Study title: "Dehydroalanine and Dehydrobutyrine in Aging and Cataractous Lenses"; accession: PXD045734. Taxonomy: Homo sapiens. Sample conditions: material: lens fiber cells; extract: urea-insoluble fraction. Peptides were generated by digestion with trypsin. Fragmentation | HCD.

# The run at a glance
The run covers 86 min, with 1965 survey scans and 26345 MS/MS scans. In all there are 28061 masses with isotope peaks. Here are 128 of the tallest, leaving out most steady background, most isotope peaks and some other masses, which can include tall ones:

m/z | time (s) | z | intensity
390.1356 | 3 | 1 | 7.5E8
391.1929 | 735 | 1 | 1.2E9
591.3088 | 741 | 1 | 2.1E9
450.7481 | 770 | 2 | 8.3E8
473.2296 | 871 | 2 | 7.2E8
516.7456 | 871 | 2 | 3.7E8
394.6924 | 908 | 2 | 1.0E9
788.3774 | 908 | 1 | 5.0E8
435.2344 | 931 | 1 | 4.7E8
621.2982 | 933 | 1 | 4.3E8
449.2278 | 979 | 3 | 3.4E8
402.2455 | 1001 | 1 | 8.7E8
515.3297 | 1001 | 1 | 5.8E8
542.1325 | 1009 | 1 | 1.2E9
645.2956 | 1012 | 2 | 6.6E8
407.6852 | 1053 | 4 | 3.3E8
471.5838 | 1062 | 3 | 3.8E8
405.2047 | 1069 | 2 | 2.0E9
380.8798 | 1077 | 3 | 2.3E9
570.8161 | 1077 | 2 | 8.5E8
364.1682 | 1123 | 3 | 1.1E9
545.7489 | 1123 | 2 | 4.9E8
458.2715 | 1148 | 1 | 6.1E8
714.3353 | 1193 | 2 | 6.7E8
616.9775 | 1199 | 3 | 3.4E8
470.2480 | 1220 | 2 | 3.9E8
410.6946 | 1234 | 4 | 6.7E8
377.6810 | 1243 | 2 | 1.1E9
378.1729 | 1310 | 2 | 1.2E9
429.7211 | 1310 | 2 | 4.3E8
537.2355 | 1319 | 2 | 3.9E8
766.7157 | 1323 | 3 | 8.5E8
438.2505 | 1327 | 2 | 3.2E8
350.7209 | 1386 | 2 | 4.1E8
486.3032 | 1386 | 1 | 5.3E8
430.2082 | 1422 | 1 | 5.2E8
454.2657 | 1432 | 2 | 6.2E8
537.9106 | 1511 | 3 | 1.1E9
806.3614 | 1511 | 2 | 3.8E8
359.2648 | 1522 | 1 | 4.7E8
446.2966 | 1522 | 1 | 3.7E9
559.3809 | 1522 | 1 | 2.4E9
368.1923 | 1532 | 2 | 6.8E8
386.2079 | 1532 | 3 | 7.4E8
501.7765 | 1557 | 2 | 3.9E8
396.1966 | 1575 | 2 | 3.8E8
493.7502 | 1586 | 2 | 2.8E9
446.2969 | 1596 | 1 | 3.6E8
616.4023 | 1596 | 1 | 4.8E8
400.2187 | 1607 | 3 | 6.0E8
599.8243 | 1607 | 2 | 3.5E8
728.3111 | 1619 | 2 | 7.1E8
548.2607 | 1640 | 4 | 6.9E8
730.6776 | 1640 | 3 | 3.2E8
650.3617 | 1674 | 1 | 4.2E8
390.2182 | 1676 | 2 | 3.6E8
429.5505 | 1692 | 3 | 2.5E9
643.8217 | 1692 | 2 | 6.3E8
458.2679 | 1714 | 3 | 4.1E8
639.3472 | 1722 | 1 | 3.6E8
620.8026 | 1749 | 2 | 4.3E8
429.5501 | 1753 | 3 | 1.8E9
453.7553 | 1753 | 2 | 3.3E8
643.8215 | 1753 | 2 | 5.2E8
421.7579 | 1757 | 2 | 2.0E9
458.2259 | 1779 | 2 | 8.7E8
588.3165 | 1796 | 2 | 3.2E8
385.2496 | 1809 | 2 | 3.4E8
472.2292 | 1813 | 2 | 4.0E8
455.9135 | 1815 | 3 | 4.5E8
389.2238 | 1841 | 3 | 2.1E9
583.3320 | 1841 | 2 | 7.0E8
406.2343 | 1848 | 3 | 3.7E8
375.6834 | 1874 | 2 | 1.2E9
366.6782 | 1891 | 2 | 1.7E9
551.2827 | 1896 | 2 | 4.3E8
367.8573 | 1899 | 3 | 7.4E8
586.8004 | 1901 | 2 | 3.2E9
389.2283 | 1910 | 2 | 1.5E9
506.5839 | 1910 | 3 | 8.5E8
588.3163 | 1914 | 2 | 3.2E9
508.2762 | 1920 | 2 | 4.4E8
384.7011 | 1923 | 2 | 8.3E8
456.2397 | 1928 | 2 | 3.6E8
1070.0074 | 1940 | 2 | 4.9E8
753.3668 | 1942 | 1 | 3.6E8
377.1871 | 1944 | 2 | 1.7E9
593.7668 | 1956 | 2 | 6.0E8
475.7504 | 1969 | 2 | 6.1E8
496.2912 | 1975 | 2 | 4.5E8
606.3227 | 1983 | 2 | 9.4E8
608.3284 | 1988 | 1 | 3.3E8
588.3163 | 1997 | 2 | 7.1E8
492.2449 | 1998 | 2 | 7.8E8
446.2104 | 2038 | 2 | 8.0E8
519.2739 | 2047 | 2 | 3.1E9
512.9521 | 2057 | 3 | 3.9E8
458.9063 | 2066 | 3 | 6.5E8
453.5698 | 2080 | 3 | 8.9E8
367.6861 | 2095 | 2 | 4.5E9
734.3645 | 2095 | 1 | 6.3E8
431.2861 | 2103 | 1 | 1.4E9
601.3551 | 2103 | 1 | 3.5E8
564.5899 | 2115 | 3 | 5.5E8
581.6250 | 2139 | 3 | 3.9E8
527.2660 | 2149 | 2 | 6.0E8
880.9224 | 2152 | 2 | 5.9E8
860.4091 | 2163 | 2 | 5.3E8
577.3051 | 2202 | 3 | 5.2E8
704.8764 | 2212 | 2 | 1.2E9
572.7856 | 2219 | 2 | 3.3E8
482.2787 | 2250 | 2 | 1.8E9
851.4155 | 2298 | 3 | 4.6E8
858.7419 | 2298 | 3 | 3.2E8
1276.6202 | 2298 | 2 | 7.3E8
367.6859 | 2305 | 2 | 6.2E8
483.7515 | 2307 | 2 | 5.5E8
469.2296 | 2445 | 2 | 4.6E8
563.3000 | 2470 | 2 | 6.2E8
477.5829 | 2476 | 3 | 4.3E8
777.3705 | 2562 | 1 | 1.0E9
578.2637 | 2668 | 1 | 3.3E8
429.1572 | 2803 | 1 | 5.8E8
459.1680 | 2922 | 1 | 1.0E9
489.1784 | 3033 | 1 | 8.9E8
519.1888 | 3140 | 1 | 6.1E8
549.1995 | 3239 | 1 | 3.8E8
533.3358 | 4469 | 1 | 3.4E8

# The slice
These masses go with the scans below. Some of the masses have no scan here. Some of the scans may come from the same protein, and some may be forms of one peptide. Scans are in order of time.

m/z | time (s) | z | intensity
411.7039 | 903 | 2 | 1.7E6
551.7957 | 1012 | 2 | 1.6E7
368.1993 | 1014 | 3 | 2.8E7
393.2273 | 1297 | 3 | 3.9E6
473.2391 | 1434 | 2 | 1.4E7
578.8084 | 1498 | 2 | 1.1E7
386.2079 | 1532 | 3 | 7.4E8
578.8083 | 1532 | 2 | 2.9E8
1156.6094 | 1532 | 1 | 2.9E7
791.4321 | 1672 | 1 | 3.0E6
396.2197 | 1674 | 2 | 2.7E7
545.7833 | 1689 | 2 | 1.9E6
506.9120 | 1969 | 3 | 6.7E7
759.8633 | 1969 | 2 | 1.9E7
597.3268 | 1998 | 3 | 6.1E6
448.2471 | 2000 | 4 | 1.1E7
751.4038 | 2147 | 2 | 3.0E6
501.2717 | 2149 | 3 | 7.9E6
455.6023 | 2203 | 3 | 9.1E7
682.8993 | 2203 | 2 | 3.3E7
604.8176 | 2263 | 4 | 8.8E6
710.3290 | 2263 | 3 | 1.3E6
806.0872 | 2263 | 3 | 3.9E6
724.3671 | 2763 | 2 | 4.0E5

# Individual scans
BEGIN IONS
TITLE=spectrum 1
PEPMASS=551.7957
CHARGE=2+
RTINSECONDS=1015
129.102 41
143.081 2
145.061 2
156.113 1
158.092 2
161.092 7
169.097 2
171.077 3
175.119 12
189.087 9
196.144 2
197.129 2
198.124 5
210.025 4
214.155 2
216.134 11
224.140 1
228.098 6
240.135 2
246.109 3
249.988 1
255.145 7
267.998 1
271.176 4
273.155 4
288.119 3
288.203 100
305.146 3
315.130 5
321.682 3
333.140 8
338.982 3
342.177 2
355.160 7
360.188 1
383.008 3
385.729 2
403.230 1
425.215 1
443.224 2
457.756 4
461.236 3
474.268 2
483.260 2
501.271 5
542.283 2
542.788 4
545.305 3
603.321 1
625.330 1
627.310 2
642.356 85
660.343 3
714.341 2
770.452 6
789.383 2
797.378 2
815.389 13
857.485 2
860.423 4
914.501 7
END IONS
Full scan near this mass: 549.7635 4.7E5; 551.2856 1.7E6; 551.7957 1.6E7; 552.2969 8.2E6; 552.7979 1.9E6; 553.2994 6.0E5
Annotation: 288.203 is y2 | 642.356 is y6 | 815.389 is b9 | 175.119 is y1 | 216.134 is internal SK | 189.087 is b2 | 333.140 is b4 | 355.160 is internal PAAD | 914.501 is y9 | 161.092 is a2 | 228.098 is b3-H2O | 770.452 is y7 | 501.271 is y10^2+ | 198.124 is internal SK-H2O | 315.130 is b4-H2O | 273.155 is y5^2+ | 542.788 is prec-H2O^2+ | 457.756 is y9^2+ | 271.176 is y2-NH3 | 171.077 is b2-H2O | 461.236 is b5 | 545.305 is y5 | 246.109 is b3 | 321.682 is y6^2+ | 305.146 is a4 | 857.485 is y8 | 443.224 is b5-H2O | 158.092 is y1-NH3 | 145.061 is internal SG | 143.081 is internal AA | 474.268 is y4 | 797.378 is b9-H2O | 240.135 is internal PAA | 385.729 is y7^2+ | 169.097 is internal PA | 625.330 is y6-NH3 | 403.230 is y3 | 360.188 is internal SGSK
Proposed peptide: TSGSKPAADIR
Match confidence: firm
Other possibilities: none found

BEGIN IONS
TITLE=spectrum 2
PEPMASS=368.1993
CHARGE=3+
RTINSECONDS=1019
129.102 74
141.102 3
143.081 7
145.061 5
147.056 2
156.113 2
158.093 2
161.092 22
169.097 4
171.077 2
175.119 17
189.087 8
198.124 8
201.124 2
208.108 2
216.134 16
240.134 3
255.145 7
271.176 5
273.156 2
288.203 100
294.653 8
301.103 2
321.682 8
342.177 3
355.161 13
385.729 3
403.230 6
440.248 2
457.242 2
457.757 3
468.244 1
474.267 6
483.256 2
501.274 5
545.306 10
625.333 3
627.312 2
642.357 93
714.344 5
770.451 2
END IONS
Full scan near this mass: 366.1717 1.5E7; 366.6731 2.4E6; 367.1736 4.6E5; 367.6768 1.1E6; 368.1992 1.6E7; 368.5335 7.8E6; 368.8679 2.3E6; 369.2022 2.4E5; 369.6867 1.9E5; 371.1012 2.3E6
The same neutral mass as scan 1, at another charge and at about the same time. Recurring here: that scan's y5, y5^2+, y6, y6^2+, y7, y7^2+, y9^2+ and y10^2+.
Annotation: 288.203 is y2 | 642.357 is y6 | 161.092 is a2 | 175.119 is y1 | 216.134 is internal SK | 355.161 is internal PAAD | 545.306 is y5 | 198.124 is internal SK-H2O | 189.087 is b2 | 321.682 is y6^2+ | 143.081 is internal AA | 403.230 is y3 | 474.267 is y4 | 501.274 is y10^2+ | 145.061 is internal SG | 271.176 is y2-NH3 | 169.097 is internal PA | 385.729 is y7^2+ | 625.333 is y6-NH3 | 141.102 is internal PA-CO | 240.134 is internal PAA | 457.757 is y9^2+ | 158.093 is y1-NH3 | 171.077 is b2-H2O | 770.451 is y7 | 273.156 is y5^2+ | 457.242 is y4-NH3 | 468.244 is internal PAADI
Proposed peptide: TSGSKPAADIR
Match confidence: firm
Other possibilities: none found

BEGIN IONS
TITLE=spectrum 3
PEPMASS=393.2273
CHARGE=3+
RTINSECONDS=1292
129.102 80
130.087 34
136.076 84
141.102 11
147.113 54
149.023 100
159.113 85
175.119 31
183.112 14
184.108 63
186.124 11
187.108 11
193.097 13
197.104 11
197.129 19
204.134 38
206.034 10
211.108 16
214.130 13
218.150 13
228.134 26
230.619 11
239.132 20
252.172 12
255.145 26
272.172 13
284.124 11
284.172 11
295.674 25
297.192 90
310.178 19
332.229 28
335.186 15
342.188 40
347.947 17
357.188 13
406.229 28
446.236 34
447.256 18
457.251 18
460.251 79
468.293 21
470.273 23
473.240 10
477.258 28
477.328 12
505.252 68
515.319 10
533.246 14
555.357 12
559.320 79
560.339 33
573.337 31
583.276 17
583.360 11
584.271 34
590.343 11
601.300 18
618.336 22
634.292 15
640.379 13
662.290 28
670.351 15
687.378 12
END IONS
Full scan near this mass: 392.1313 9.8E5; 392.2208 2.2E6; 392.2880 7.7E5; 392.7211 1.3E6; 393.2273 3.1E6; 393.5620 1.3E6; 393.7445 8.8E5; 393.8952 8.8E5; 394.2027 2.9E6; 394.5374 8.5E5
Annotation: 136.076 is imm Y | 129.102 is y1-H2O | 505.252 is b4 | 147.113 is y1 | 342.188 is b3 | 130.087 is y1-NH3 | 560.339 is y4 | 332.229 is y2 | 477.258 is a4 | 618.336 is b5 | 447.256 is y3 | 214.130 is b2 | 590.343 is a5 | 197.104 is b2-NH3
Proposed peptide: GRQYLLDK[+57.0215]K
Match confidence: fair
Other possibilities: none found

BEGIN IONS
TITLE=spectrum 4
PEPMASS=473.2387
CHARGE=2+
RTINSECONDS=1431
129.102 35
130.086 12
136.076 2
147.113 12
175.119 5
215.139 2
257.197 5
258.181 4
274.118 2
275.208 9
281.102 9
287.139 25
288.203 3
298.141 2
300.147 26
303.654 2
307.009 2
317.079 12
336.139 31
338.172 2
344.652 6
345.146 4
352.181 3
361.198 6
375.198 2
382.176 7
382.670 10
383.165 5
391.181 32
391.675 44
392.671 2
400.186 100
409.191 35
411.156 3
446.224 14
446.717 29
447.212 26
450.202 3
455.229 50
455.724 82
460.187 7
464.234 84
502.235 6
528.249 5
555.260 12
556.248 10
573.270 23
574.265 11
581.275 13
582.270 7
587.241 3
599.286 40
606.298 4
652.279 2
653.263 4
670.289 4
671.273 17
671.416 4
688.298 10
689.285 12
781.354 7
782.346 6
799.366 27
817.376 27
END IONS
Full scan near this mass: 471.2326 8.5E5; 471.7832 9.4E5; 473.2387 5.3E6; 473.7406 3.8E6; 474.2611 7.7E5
Annotation: none made
Proposed peptide: no reliable match

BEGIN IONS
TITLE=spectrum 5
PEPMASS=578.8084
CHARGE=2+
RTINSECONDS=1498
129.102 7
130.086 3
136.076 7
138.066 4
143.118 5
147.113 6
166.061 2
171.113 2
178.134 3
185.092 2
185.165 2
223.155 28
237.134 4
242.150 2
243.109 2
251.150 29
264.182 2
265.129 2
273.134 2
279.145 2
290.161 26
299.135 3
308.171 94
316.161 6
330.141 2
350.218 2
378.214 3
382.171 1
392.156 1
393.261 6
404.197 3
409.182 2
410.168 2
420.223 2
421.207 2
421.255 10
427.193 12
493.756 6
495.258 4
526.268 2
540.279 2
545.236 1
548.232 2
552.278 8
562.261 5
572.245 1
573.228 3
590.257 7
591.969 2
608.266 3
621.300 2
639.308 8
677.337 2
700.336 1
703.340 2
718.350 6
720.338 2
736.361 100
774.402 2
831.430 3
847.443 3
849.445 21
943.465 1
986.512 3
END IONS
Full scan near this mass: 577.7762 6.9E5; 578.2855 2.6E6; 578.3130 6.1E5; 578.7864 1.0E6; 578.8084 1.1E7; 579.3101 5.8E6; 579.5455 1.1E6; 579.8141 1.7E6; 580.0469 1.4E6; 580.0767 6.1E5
Annotation: 736.361 is y7 | 308.171 is b3 | 251.150 is internal HL | 223.155 is internal HL-CO | 290.161 is b3-H2O | 849.445 is y8 | 427.193 is internal PSGGQ | 421.255 is b4 | 639.308 is y6 | 552.278 is y5 | 590.257 is internal PSGGQY | 129.102 is y1-H2O | 136.076 is imm Y | 393.261 is a4 | 147.113 is y1 | 718.350 is y7-H2O | 493.756 is y9^2+ | 143.118 is a2 | 237.134 is internal VH | 495.258 is y4 | 986.512 is y9 | 130.086 is y1-NH3 | 847.443 is b9 | 299.135 is internal PSGG | 831.430 is y8-H2O | 350.218 is internal VHL | 243.109 is internal GGQ | 330.141 is internal SGGQ | 421.207 is y3-NH3 | 185.092 is internal PS | 171.113 is b2 | 621.300 is y6-H2O | 420.223 is y3-H2O
Proposed peptide: AVHLPSGGQYK
Match confidence: firm
Other possibilities: none found

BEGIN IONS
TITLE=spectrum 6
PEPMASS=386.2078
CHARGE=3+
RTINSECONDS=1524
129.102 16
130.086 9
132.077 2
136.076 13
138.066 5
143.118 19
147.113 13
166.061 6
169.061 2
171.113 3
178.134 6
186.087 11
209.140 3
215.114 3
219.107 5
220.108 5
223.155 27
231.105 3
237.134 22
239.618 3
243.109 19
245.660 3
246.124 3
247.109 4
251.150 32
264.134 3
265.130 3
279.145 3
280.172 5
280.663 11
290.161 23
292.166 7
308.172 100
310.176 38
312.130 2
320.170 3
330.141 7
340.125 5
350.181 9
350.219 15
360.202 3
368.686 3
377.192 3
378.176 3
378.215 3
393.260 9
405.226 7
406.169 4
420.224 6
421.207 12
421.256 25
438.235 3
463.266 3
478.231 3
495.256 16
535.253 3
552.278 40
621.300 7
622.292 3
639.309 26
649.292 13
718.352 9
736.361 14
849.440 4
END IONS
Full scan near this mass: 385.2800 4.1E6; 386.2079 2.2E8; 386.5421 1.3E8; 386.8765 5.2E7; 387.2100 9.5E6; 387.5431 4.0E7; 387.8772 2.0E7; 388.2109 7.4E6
The same neutral mass as scan 5, in a different charge state and at about the same time. Shared peaks include scan 5's b3, b4, y1, y4, y5, y6, y7 and y8.
Annotation: 308.172 is b3 | 552.278 is y5 | 310.176 is y2 | 251.150 is internal HL | 223.155 is internal HL-CO | 639.309 is y6 | 421.256 is b4 | 290.161 is b3-H2O | 237.134 is internal VH | 243.109 is internal GGQ | 143.118 is a2 | 129.102 is y1-H2O | 495.256 is y4 | 350.219 is internal VHL | 736.361 is y7 | 147.113 is y1 | 136.076 is imm Y | 421.207 is y3-NH3 | 186.087 is internal GQ | 718.352 is y7-H2O | 130.086 is y1-NH3 | 393.260 is a4 | 621.300 is y6-H2O | 330.141 is internal SGGQ | 292.166 is y2-H2O | 420.224 is y3-H2O | 849.440 is y8 | 406.169 is internal GGQY | 171.113 is b2 | 209.140 is internal VH-CO | 478.231 is y4-NH3 | 239.618 is y4-NH3^2+ | 438.235 is y3 | 535.253 is y5-NH3 | 368.686 is y7^2+
Proposed peptide: AVHLPSGGQYK
Match confidence: firm
Other possibilities: none found

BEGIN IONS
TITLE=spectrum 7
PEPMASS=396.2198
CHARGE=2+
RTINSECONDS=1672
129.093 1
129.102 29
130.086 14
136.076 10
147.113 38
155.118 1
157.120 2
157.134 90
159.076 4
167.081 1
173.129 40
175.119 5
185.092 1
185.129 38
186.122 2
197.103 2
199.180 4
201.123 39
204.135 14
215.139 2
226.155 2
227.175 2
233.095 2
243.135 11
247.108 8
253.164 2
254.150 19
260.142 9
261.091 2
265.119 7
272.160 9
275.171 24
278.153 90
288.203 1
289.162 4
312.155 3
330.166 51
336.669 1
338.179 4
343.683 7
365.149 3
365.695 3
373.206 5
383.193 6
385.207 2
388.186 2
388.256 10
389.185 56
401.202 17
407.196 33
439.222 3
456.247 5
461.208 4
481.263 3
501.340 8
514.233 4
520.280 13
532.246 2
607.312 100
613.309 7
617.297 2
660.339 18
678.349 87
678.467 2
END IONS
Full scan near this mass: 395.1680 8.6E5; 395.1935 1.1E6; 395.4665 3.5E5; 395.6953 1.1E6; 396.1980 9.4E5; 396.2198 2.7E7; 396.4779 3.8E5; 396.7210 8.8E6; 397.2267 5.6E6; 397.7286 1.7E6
Annotation: 607.312 is y5 | 157.134 is a2 | 278.153 is y2 | 678.349 is y6 | 389.185 is y3-H2O | 330.166 is internal SIE | 173.129 is internal SI-CO | 201.123 is internal SI | 185.129 is b2 | 147.113 is y1 | 407.196 is y3 | 129.102 is y1-H2O | 254.150 is b3-H2O | 660.339 is y6-H2O | 401.202 is internal ASIE | 130.086 is y1-NH3 | 520.280 is y4 | 243.135 is internal IE | 260.142 is y2-H2O | 272.160 is b3 | 461.208 is internal SIEM | 159.076 is internal AS | 312.155 is internal SIE-H2O | 261.091 is internal EM | 215.139 is internal IE-CO | 233.095 is internal EM-CO
Proposed peptide: LASIEMK
Match confidence: firm
Other possibilities: none found

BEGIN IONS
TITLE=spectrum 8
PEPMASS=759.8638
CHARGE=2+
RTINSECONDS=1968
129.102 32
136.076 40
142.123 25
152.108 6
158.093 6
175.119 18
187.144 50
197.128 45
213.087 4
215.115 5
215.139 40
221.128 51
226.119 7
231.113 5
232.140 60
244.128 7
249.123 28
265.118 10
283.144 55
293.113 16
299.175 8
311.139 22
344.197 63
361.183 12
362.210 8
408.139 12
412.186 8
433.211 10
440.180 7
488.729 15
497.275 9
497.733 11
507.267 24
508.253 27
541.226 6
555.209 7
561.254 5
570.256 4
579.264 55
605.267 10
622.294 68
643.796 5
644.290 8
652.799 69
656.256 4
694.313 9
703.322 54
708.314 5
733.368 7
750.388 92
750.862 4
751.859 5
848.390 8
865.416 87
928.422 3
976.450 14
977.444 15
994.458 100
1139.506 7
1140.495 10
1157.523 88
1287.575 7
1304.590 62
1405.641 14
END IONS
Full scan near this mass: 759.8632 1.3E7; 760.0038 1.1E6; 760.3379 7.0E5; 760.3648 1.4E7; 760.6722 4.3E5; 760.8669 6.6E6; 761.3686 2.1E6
Annotation: 994.458 is y8 | 750.388 is y6 | 1157.523 is y9 | 865.416 is y7 | 652.799 is y10^2+ | 622.294 is y5 | 344.197 is b3-H2O | 1304.590 is y10 | 232.140 is y2 | 579.264 is y9^2+ | 283.144 is internal FY-CO | 703.322 is y11^2+ | 221.128 is internal TF-CO | 187.144 is a2 | 197.128 is b2-H2O | 215.139 is b2 | 136.076 is imm Y | 249.123 is internal TF | 508.253 is y4 | 311.139 is internal FY | 175.119 is y1 | 293.113 is internal YE | 488.729 is y8-H2O^2+ | 1405.641 is y11 | 976.450 is y8-H2O | 408.139 is internal YED | 361.183 is y3 | 497.733 is y8^2+ | 605.267 is y5-NH3 | 265.118 is internal YE-CO | 433.211 is y7^2+ | 1140.495 is y9-NH3 | 694.313 is y11-H2O^2+ | 362.210 is b3 | 412.186 is internal TFY | 848.390 is y7-NH3 | 440.180 is internal FYE | 555.209 is internal FYED | 1139.506 is y9-H2O | 733.368 is y6-NH3 | 244.128 is internal DK | 158.093 is y1-NH3 | 541.226 is internal TFYE | 643.796 is y10-H2O^2+ | 231.113 is internal TF-H2O | 215.115 is y2-NH3 | 750.862 is prec-H2O^2+ | 570.256 is y9-H2O^2+
Proposed peptide: ITFYEDKNFQ[+0.9840]GR
Match confidence: good
Other possibilities: none found

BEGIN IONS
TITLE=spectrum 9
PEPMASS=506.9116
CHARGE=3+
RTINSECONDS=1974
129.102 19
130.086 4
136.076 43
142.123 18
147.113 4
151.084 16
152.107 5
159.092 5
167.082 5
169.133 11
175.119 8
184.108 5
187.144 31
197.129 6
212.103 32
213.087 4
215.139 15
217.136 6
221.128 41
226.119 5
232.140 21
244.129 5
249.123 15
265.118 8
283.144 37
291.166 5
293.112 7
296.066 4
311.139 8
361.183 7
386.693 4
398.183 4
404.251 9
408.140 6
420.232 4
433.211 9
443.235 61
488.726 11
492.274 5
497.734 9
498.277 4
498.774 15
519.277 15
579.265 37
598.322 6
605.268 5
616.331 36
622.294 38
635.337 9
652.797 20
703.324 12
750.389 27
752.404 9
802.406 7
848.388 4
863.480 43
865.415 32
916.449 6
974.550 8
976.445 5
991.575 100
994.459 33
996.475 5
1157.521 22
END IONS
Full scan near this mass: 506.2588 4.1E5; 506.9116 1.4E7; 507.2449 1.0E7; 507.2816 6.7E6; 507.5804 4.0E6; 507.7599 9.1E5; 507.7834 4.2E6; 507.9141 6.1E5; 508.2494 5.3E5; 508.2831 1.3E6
The same neutral mass as scan 8, in a different charge state and at about the same time. Recurring here: scan 8's y7, y7^2+, y8, y8^2+, y9, y9^2+, y10^2+ and y11^2+.
Annotation: 136.076 is imm Y | 622.294 is y5 | 579.265 is y9^2+ | 994.459 is y8 | 865.415 is y7 | 187.144 is a2 | 750.389 is y6 | 1157.521 is y9 | 232.140 is y2 | 652.797 is y10^2+ | 215.139 is b2 | 703.324 is y11^2+ | 488.726 is y8-H2O^2+ | 497.734 is y8^2+ | 433.211 is y7^2+ | 175.119 is y1 | 361.183 is y3 | 197.129 is b2-H2O | 408.140 is internal YED | 976.445 is y8-H2O | 605.268 is y5-NH3 | 848.388 is y7-NH3
Proposed peptide: ITFYEDKNFQ[+0.9840]GR
Match confidence: good
Other possibilities: none found

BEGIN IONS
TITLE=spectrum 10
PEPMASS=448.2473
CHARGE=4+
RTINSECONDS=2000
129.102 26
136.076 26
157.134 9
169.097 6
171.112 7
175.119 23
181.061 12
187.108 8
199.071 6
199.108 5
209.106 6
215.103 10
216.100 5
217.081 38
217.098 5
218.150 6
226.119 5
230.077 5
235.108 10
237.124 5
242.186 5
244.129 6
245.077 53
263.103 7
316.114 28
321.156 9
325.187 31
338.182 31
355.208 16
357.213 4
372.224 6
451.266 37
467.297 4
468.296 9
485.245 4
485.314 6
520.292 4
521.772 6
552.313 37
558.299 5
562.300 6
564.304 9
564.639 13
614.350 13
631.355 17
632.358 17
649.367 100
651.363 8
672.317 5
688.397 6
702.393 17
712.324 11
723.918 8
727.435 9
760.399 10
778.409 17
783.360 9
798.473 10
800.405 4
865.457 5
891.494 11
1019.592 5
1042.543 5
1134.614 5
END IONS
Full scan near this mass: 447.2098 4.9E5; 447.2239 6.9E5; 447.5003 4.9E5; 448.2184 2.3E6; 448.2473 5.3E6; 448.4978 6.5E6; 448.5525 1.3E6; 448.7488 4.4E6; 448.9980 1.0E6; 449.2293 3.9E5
Annotation: 649.367 is y5 | 245.077 is internal DE | 217.081 is internal DE-CO | 552.313 is y4 | 451.266 is y3 | 325.187 is y5^2+ | 338.182 is y2 | 316.114 is internal DEA | 136.076 is imm Y | 175.119 is y1 | 778.409 is y6 | 631.355 is y5-H2O | 564.639 is y14^3+ 13C | 891.494 is y7 | 215.103 is b2 | 760.399 is y6-H2O | 321.156 is y2-NH3 | 564.304 is y14^3+ | 187.108 is a2 | 723.918 is y12^2+ | 171.112 is internal PT-CO | 244.129 is internal KD | 372.224 is internal KDK | 688.397 is y11^2+ | 562.300 is b10-H2O^2+ | 242.186 is internal LK | 1134.614 is y9 | 1019.592 is y8 | 199.108 is internal PT | 357.213 is internal LKD
Proposed peptide: VDEALKDKLEPTLYR
Match confidence: firm
Other possibilities: none found

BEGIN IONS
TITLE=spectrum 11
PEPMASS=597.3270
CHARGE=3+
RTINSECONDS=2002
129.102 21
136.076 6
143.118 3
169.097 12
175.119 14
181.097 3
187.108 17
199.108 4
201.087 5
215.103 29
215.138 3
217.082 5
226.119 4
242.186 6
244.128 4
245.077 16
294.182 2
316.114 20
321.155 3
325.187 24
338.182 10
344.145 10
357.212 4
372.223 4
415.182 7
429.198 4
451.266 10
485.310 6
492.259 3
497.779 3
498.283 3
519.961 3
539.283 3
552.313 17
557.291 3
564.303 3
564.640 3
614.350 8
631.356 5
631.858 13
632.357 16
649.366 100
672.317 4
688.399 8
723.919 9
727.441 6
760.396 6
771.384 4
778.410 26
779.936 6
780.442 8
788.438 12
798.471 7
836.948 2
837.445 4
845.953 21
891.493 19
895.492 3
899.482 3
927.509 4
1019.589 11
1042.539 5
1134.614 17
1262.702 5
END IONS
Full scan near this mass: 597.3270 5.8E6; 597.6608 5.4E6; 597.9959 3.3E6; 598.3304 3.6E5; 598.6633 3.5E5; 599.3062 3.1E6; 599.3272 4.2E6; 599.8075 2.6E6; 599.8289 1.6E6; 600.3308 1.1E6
Same neutral mass as scan 10, in a different charge state and at about the same time. Shared peaks include that scan's y5^2+, y6, y7, y8, y9, y11^2+, y12^2+ and y14^3+.
Annotation: 649.366 is y5 | 215.103 is b2 | 778.410 is y6 | 325.187 is y5^2+ | 845.953 is y14^2+ | 316.114 is internal DEA | 891.493 is y7 | 187.108 is a2 | 552.313 is y4 | 1134.614 is y9 | 245.077 is internal DE | 632.357 is y10^2+ 13C | 175.119 is y1 | 631.858 is y10^2+ | 788.438 is y13^2+ | 1019.589 is y8 | 344.145 is b3 | 451.266 is y3 | 338.182 is y2 | 723.919 is y12^2+ | 688.399 is y11^2+ | 415.182 is b4 | 485.310 is internal LKDK | 760.396 is y6-H2O | 242.186 is internal LK | 136.076 is imm Y | 217.082 is internal DE-CO | 1262.702 is y10 | 631.356 is y5-H2O | 201.087 is internal EA | 837.445 is y14-NH3^2+ | 372.223 is internal KDK | 244.128 is internal KD | 429.198 is internal DEAL | 199.108 is internal PT | 771.384 is b7 | 357.212 is internal LKD | 564.640 is y14^3+ 13C | 321.155 is y2-NH3 | 215.138 is internal TL | 895.492 is prec^2+ | 498.283 is b9-H2O^2+ 13C | 497.779 is b9-H2O^2+ | 564.303 is y14^3+ | 899.482 is b8 | 181.097 is internal PT-H2O | 836.948 is y14-H2O^2+
Proposed peptide: VDEALKDKLEPTLYR
Match confidence: firm
Other possibilities: none found

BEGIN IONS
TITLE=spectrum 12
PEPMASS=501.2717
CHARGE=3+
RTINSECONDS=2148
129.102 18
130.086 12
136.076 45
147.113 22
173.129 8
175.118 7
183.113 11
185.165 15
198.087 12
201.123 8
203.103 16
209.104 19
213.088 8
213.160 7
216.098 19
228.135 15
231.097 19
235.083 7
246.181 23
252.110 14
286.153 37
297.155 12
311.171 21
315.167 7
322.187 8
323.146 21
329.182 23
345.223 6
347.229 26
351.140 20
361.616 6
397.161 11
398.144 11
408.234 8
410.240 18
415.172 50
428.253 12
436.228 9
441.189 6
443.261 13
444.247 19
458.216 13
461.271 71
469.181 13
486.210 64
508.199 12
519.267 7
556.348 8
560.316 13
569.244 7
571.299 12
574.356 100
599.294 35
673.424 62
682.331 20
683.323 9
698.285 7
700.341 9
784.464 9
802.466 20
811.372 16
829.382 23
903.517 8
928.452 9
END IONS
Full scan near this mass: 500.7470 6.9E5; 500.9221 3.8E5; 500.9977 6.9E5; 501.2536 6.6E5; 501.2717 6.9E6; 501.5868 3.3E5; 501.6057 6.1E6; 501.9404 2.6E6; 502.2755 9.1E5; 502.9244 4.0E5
Annotation: 574.356 is y5 | 461.271 is y4 | 486.210 is b4 | 673.424 is y6 | 415.172 is b3 | 136.076 is imm Y | 599.294 is b5 | 347.229 is y3 | 829.382 is b7 | 246.181 is y2 | 329.182 is internal INT | 147.113 is y1 | 311.171 is internal INT-H2O | 323.146 is internal NHA | 682.331 is b6-H2O | 802.466 is y7 | 209.104 is internal HA | 216.098 is internal NT | 444.247 is y4-NH3 | 231.097 is internal TE | 129.102 is y1-H2O | 203.103 is internal TE-CO | 811.372 is b7-H2O | 228.135 is internal IN | 185.165 is internal VI-CO | 252.110 is internal NH | 458.216 is a4 | 469.181 is b4-NH3 | 443.261 is y4-H2O | 297.155 is internal NTV-H2O | 130.086 is y1-NH3 | 571.299 is a5 | 428.253 is internal VINT | 198.087 is internal NT-H2O | 397.161 is b3-H2O | 183.113 is internal TV-H2O | 398.144 is b3-NH3 | 928.452 is b8 | 700.341 is b6 | 436.228 is internal NHAI | 213.088 is internal TE-H2O | 322.187 is internal HAI | 201.123 is internal TV | 173.129 is internal TV-CO | 903.517 is y8 | 556.348 is y5-H2O | 315.167 is internal NTV | 213.160 is internal VI
Proposed peptide: YNHAITEVINTVK
Match confidence: firm
Other possibilities: none found

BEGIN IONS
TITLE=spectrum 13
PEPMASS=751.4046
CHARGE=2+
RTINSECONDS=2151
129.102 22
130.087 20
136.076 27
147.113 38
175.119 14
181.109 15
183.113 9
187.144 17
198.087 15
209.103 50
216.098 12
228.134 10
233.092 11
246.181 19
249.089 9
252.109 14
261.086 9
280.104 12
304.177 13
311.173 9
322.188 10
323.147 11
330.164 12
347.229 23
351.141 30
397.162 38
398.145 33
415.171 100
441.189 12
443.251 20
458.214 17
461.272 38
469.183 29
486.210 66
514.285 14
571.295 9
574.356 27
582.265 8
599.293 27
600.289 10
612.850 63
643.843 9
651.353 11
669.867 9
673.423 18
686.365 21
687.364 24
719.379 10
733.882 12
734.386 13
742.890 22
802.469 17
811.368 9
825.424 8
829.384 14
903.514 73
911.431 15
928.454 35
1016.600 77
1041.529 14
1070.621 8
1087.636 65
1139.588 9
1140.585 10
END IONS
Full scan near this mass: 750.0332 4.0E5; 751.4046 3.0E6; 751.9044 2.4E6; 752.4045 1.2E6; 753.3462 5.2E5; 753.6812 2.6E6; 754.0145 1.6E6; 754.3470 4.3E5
Same neutral mass as scan 12, in a different charge state and at about the same time. The peaks in common include that scan's y1, y2, y3, y4, y5, y6, y7 and y8.
Annotation: 415.171 is b3 | 1016.600 is y9 | 903.514 is y8 | 486.210 is b4 | 1087.636 is y10 | 612.850 is y11^2+ | 209.103 is internal HA | 397.162 is b3-H2O | 461.272 is y4 | 147.113 is y1 | 928.454 is b8 | 398.145 is b3-NH3 | 469.183 is b4-NH3 | 599.293 is b5 | 136.076 is imm Y | 574.356 is y5 | 347.229 is y3 | 129.102 is y1-H2O | 742.890 is prec-NH3^2+ | 443.251 is y8-H2O^2+ | 130.087 is y1-NH3 | 246.181 is y2 | 673.423 is y6 | 802.469 is y7 | 458.214 is a4 | 911.431 is b8-NH3 | 181.109 is internal HA-CO | 198.087 is internal NT-H2O | 1041.529 is b9 | 252.109 is internal NH | 829.384 is b7 | 330.164 is internal TEV | 216.098 is internal NT | 323.147 is internal NHA | 322.188 is internal HAI | 228.134 is internal IN | 261.086 is b2-NH3 | 571.295 is a5 | 669.867 is y12^2+ | 811.368 is b7-H2O | 582.265 is b5-NH3
Proposed peptide: YNHAITEVINTVK
Match confidence: firm
Other possibilities: none found

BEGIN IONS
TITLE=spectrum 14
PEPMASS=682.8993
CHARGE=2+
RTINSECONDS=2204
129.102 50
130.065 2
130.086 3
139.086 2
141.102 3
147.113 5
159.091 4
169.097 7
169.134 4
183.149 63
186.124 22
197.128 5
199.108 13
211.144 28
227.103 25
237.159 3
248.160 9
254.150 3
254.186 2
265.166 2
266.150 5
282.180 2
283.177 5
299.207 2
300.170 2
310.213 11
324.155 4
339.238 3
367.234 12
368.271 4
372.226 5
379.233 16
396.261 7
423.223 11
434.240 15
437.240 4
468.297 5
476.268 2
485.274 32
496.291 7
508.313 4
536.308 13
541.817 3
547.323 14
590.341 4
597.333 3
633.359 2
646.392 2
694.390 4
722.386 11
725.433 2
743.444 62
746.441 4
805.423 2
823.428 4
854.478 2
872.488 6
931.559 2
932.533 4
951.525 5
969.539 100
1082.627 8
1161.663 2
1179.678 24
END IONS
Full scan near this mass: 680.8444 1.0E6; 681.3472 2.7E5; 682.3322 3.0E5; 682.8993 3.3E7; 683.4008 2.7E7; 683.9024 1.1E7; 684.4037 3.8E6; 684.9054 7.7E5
Annotation: 969.539 is y8 | 183.149 is internal PL-CO | 743.444 is y6 | 129.102 is y1-H2O | 485.274 is y8^2+ | 211.144 is internal PL | 227.103 is internal PE | 1179.678 is y10 | 186.124 is b2 | 379.233 is b4-NH3 | 434.240 is y3 | 547.323 is y4 | 536.308 is internal PEPVL | 199.108 is internal PE-CO | 722.386 is internal PEPVLW | 423.223 is internal PEPV | 310.213 is internal PVL | 248.160 is y2 | 1082.627 is y9 | 496.291 is internal PVLW | 396.261 is b4 | 169.097 is b2-NH3 | 872.488 is y7 | 266.150 is b3-NH3 | 283.177 is b3 | 372.226 is y6^2+ | 197.128 is internal PV | 147.113 is y1 | 951.525 is y8-H2O | 590.341 is y10^2+ | 324.155 is internal PEP | 169.134 is internal PV-CO | 159.091 is imm W | 437.240 is internal PLPE | 339.238 is internal KPL | 541.817 is y9^2+ | 130.086 is y1-NH3 | 725.433 is y6-H2O | 931.559 is b9 | 476.268 is y8-H2O^2+ | 265.166 is b3-H2O | 633.359 is internal PLPEPV | 300.170 is internal LW | 1161.663 is y10-H2O | 854.478 is y7-H2O | 646.392 is y5
Proposed peptide: GKPLPEPVLWTK
Match confidence: firm
Other possibilities: none found

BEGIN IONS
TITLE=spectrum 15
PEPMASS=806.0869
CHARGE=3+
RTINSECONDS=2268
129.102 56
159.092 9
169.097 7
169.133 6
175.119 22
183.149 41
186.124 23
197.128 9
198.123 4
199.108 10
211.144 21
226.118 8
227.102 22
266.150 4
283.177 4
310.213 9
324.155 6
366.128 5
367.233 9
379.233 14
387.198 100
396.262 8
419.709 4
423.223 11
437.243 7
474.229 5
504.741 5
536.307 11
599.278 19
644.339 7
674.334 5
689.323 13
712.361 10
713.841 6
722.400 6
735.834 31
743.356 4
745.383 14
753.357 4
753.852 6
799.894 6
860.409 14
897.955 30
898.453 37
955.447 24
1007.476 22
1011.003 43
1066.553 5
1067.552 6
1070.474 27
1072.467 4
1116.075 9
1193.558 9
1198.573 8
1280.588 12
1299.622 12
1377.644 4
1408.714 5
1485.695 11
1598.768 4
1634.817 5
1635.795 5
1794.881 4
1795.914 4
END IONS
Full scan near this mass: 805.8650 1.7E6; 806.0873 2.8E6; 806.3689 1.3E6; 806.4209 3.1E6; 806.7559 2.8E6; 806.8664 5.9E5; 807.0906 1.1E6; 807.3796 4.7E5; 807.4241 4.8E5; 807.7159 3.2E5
Relative to scan 14, this peptide measures about 1051.45 Da heavier. The peaks in common include scan 14's b2, b3 and b4. Moved by the same mass, divided by the ion's charge: that scan's y1 to 1198.573 (y11 here), y2 to 1299.622 (y12 here), y3 to 1485.695 (y13 here), y4 to 1598.768 (y14 here), y6^2+ to 897.955 (y16^2+ here).
Annotation: 387.198 is y3 | 1011.003 is y18^2+ | 183.149 is internal PL-CO | 898.453 is y16^2+ 13C | 897.955 is y16^2+ | 1070.474 is y10 | 955.447 is y9 | 186.124 is b2 | 227.102 is internal PE | 175.119 is y1 | 211.144 is internal PL | 599.278 is y5 | 379.233 is b4-NH3 | 1299.622 is y12 | 1485.695 is y13 | 536.307 is internal PEPVL | 423.223 is internal PEPV | 199.108 is internal PE-CO | 712.361 is y6 | 310.213 is internal PVL | 1116.075 is y20^2+ | 159.092 is imm W | 197.128 is internal PV | 1198.573 is y11 | 396.262 is b4 | 169.097 is b2-NH3 | 437.243 is internal PLPE | 1067.552 is y19^2+ | 799.894 is y14^2+ | 324.155 is internal PEP | 722.400 is b13-H2O^2+ | 169.133 is internal PV-CO | 283.177 is b3 | 743.356 is y13^2+ | 1598.768 is y14 | 266.150 is b3-NH3
Proposed peptide: GKPLPEPVLWTKDGGELPDPDR
Match confidence: firm
Other possibilities: none found

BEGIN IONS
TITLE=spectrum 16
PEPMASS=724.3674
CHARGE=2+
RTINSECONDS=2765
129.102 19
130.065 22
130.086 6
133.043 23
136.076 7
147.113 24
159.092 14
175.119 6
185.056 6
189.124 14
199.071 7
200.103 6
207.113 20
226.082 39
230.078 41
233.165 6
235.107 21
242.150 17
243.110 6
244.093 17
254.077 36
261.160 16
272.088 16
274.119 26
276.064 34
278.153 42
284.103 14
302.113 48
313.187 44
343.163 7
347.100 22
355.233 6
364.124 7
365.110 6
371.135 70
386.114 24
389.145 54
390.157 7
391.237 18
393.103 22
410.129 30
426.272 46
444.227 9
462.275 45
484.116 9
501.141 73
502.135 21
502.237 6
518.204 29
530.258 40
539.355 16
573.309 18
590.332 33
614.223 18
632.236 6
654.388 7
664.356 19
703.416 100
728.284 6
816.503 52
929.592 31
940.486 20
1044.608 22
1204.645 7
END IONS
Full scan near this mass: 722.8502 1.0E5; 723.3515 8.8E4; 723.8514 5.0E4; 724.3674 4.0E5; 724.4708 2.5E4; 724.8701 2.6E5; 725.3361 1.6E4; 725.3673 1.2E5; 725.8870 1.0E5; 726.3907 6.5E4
Annotation: 703.416 is y6 | 501.141 is b4-H2O | 816.503 is y7 | 426.272 is internal IIQA | 462.275 is y4 | 313.187 is internal IQA | 278.153 is y2 | 226.082 is b2-H2O | 590.332 is y5 | 929.592 is y8 | 147.113 is y1 | 386.114 is b3-H2O | 133.043 is imm C(cam) | 1044.608 is y9 | 129.102 is y1-H2O | 391.237 is y3 | 614.223 is b5-H2O | 573.309 is y5-NH3 | 244.093 is b2 | 444.227 is internal QAIM | 1204.645 is y10 | 130.086 is y1-NH3 | 632.236 is b5 | 355.233 is internal IIQ | 728.284 is b6-NH3
Proposed peptide: ENC[+57.0215]DLIIQAIMK
Match confidence: firm
Other possibilities: none found

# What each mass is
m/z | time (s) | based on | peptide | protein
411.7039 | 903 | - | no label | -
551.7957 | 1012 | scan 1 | TSGSKPAADIR | CADM2
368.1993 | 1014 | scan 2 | TSGSKPAADIR | CADM2
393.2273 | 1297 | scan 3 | GRQYLLDK[+57.0215]K (uncertain) | CRYGS, if the peptide is right
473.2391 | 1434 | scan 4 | no label | -
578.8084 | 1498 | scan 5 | AVHLPSGGQYK | CRYGS
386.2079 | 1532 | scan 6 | AVHLPSGGQYK | CRYGS
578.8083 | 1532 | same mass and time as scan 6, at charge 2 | AVHLPSGGQYK | CRYGS
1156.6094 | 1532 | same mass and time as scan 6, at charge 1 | AVHLPSGGQYK | CRYGS
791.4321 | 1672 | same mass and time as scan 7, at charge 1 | LASIEMK | SMCO3
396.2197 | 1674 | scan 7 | LASIEMK | SMCO3
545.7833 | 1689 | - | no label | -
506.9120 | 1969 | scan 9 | ITFYEDKNFQ[+0.9840]GR | CRYGS
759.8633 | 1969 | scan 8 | ITFYEDKNFQ[+0.9840]GR | CRYGS
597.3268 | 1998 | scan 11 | VDEALKDKLEPTLYR | SMCO3
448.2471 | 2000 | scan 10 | VDEALKDKLEPTLYR | SMCO3
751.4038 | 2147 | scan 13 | YNHAITEVINTVK | SMCO3
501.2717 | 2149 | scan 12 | YNHAITEVINTVK | SMCO3
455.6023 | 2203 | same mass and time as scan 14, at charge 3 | GKPLPEPVLWTK | CADM2
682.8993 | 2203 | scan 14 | GKPLPEPVLWTK | CADM2
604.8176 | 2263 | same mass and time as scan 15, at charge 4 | GKPLPEPVLWTKDGGELPDPDR | CADM2
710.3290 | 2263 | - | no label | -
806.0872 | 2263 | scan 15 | GKPLPEPVLWTKDGGELPDPDR | CADM2
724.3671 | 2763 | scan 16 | ENC[+57.0215]DLIIQAIMK | SMCO3

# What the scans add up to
- Scans 1, 2, 14 and 15: 3 peptides of Cell adhesion molecule 2 (CADM2, Q8N3J6). These scans cover residues 148-158 and 252-273 of its 435 residues.
- Scans 5, 6, 8 and 9: 2 peptides of Gamma-crystallin S (CRYGS, P22914). These scans cover residues 8-19 and 85-95 of its 178 residues. Scan 3 may belong here too.
- Scans 7, 10, 11, 12, 13 and 16: 4 peptides of Single-pass membrane and coiled-coil domain-containing protein 3 (SMCO3, A2RU48). These scans cover residues 51-57, 64-75, 83-97 and 209-221 of its 225 residues.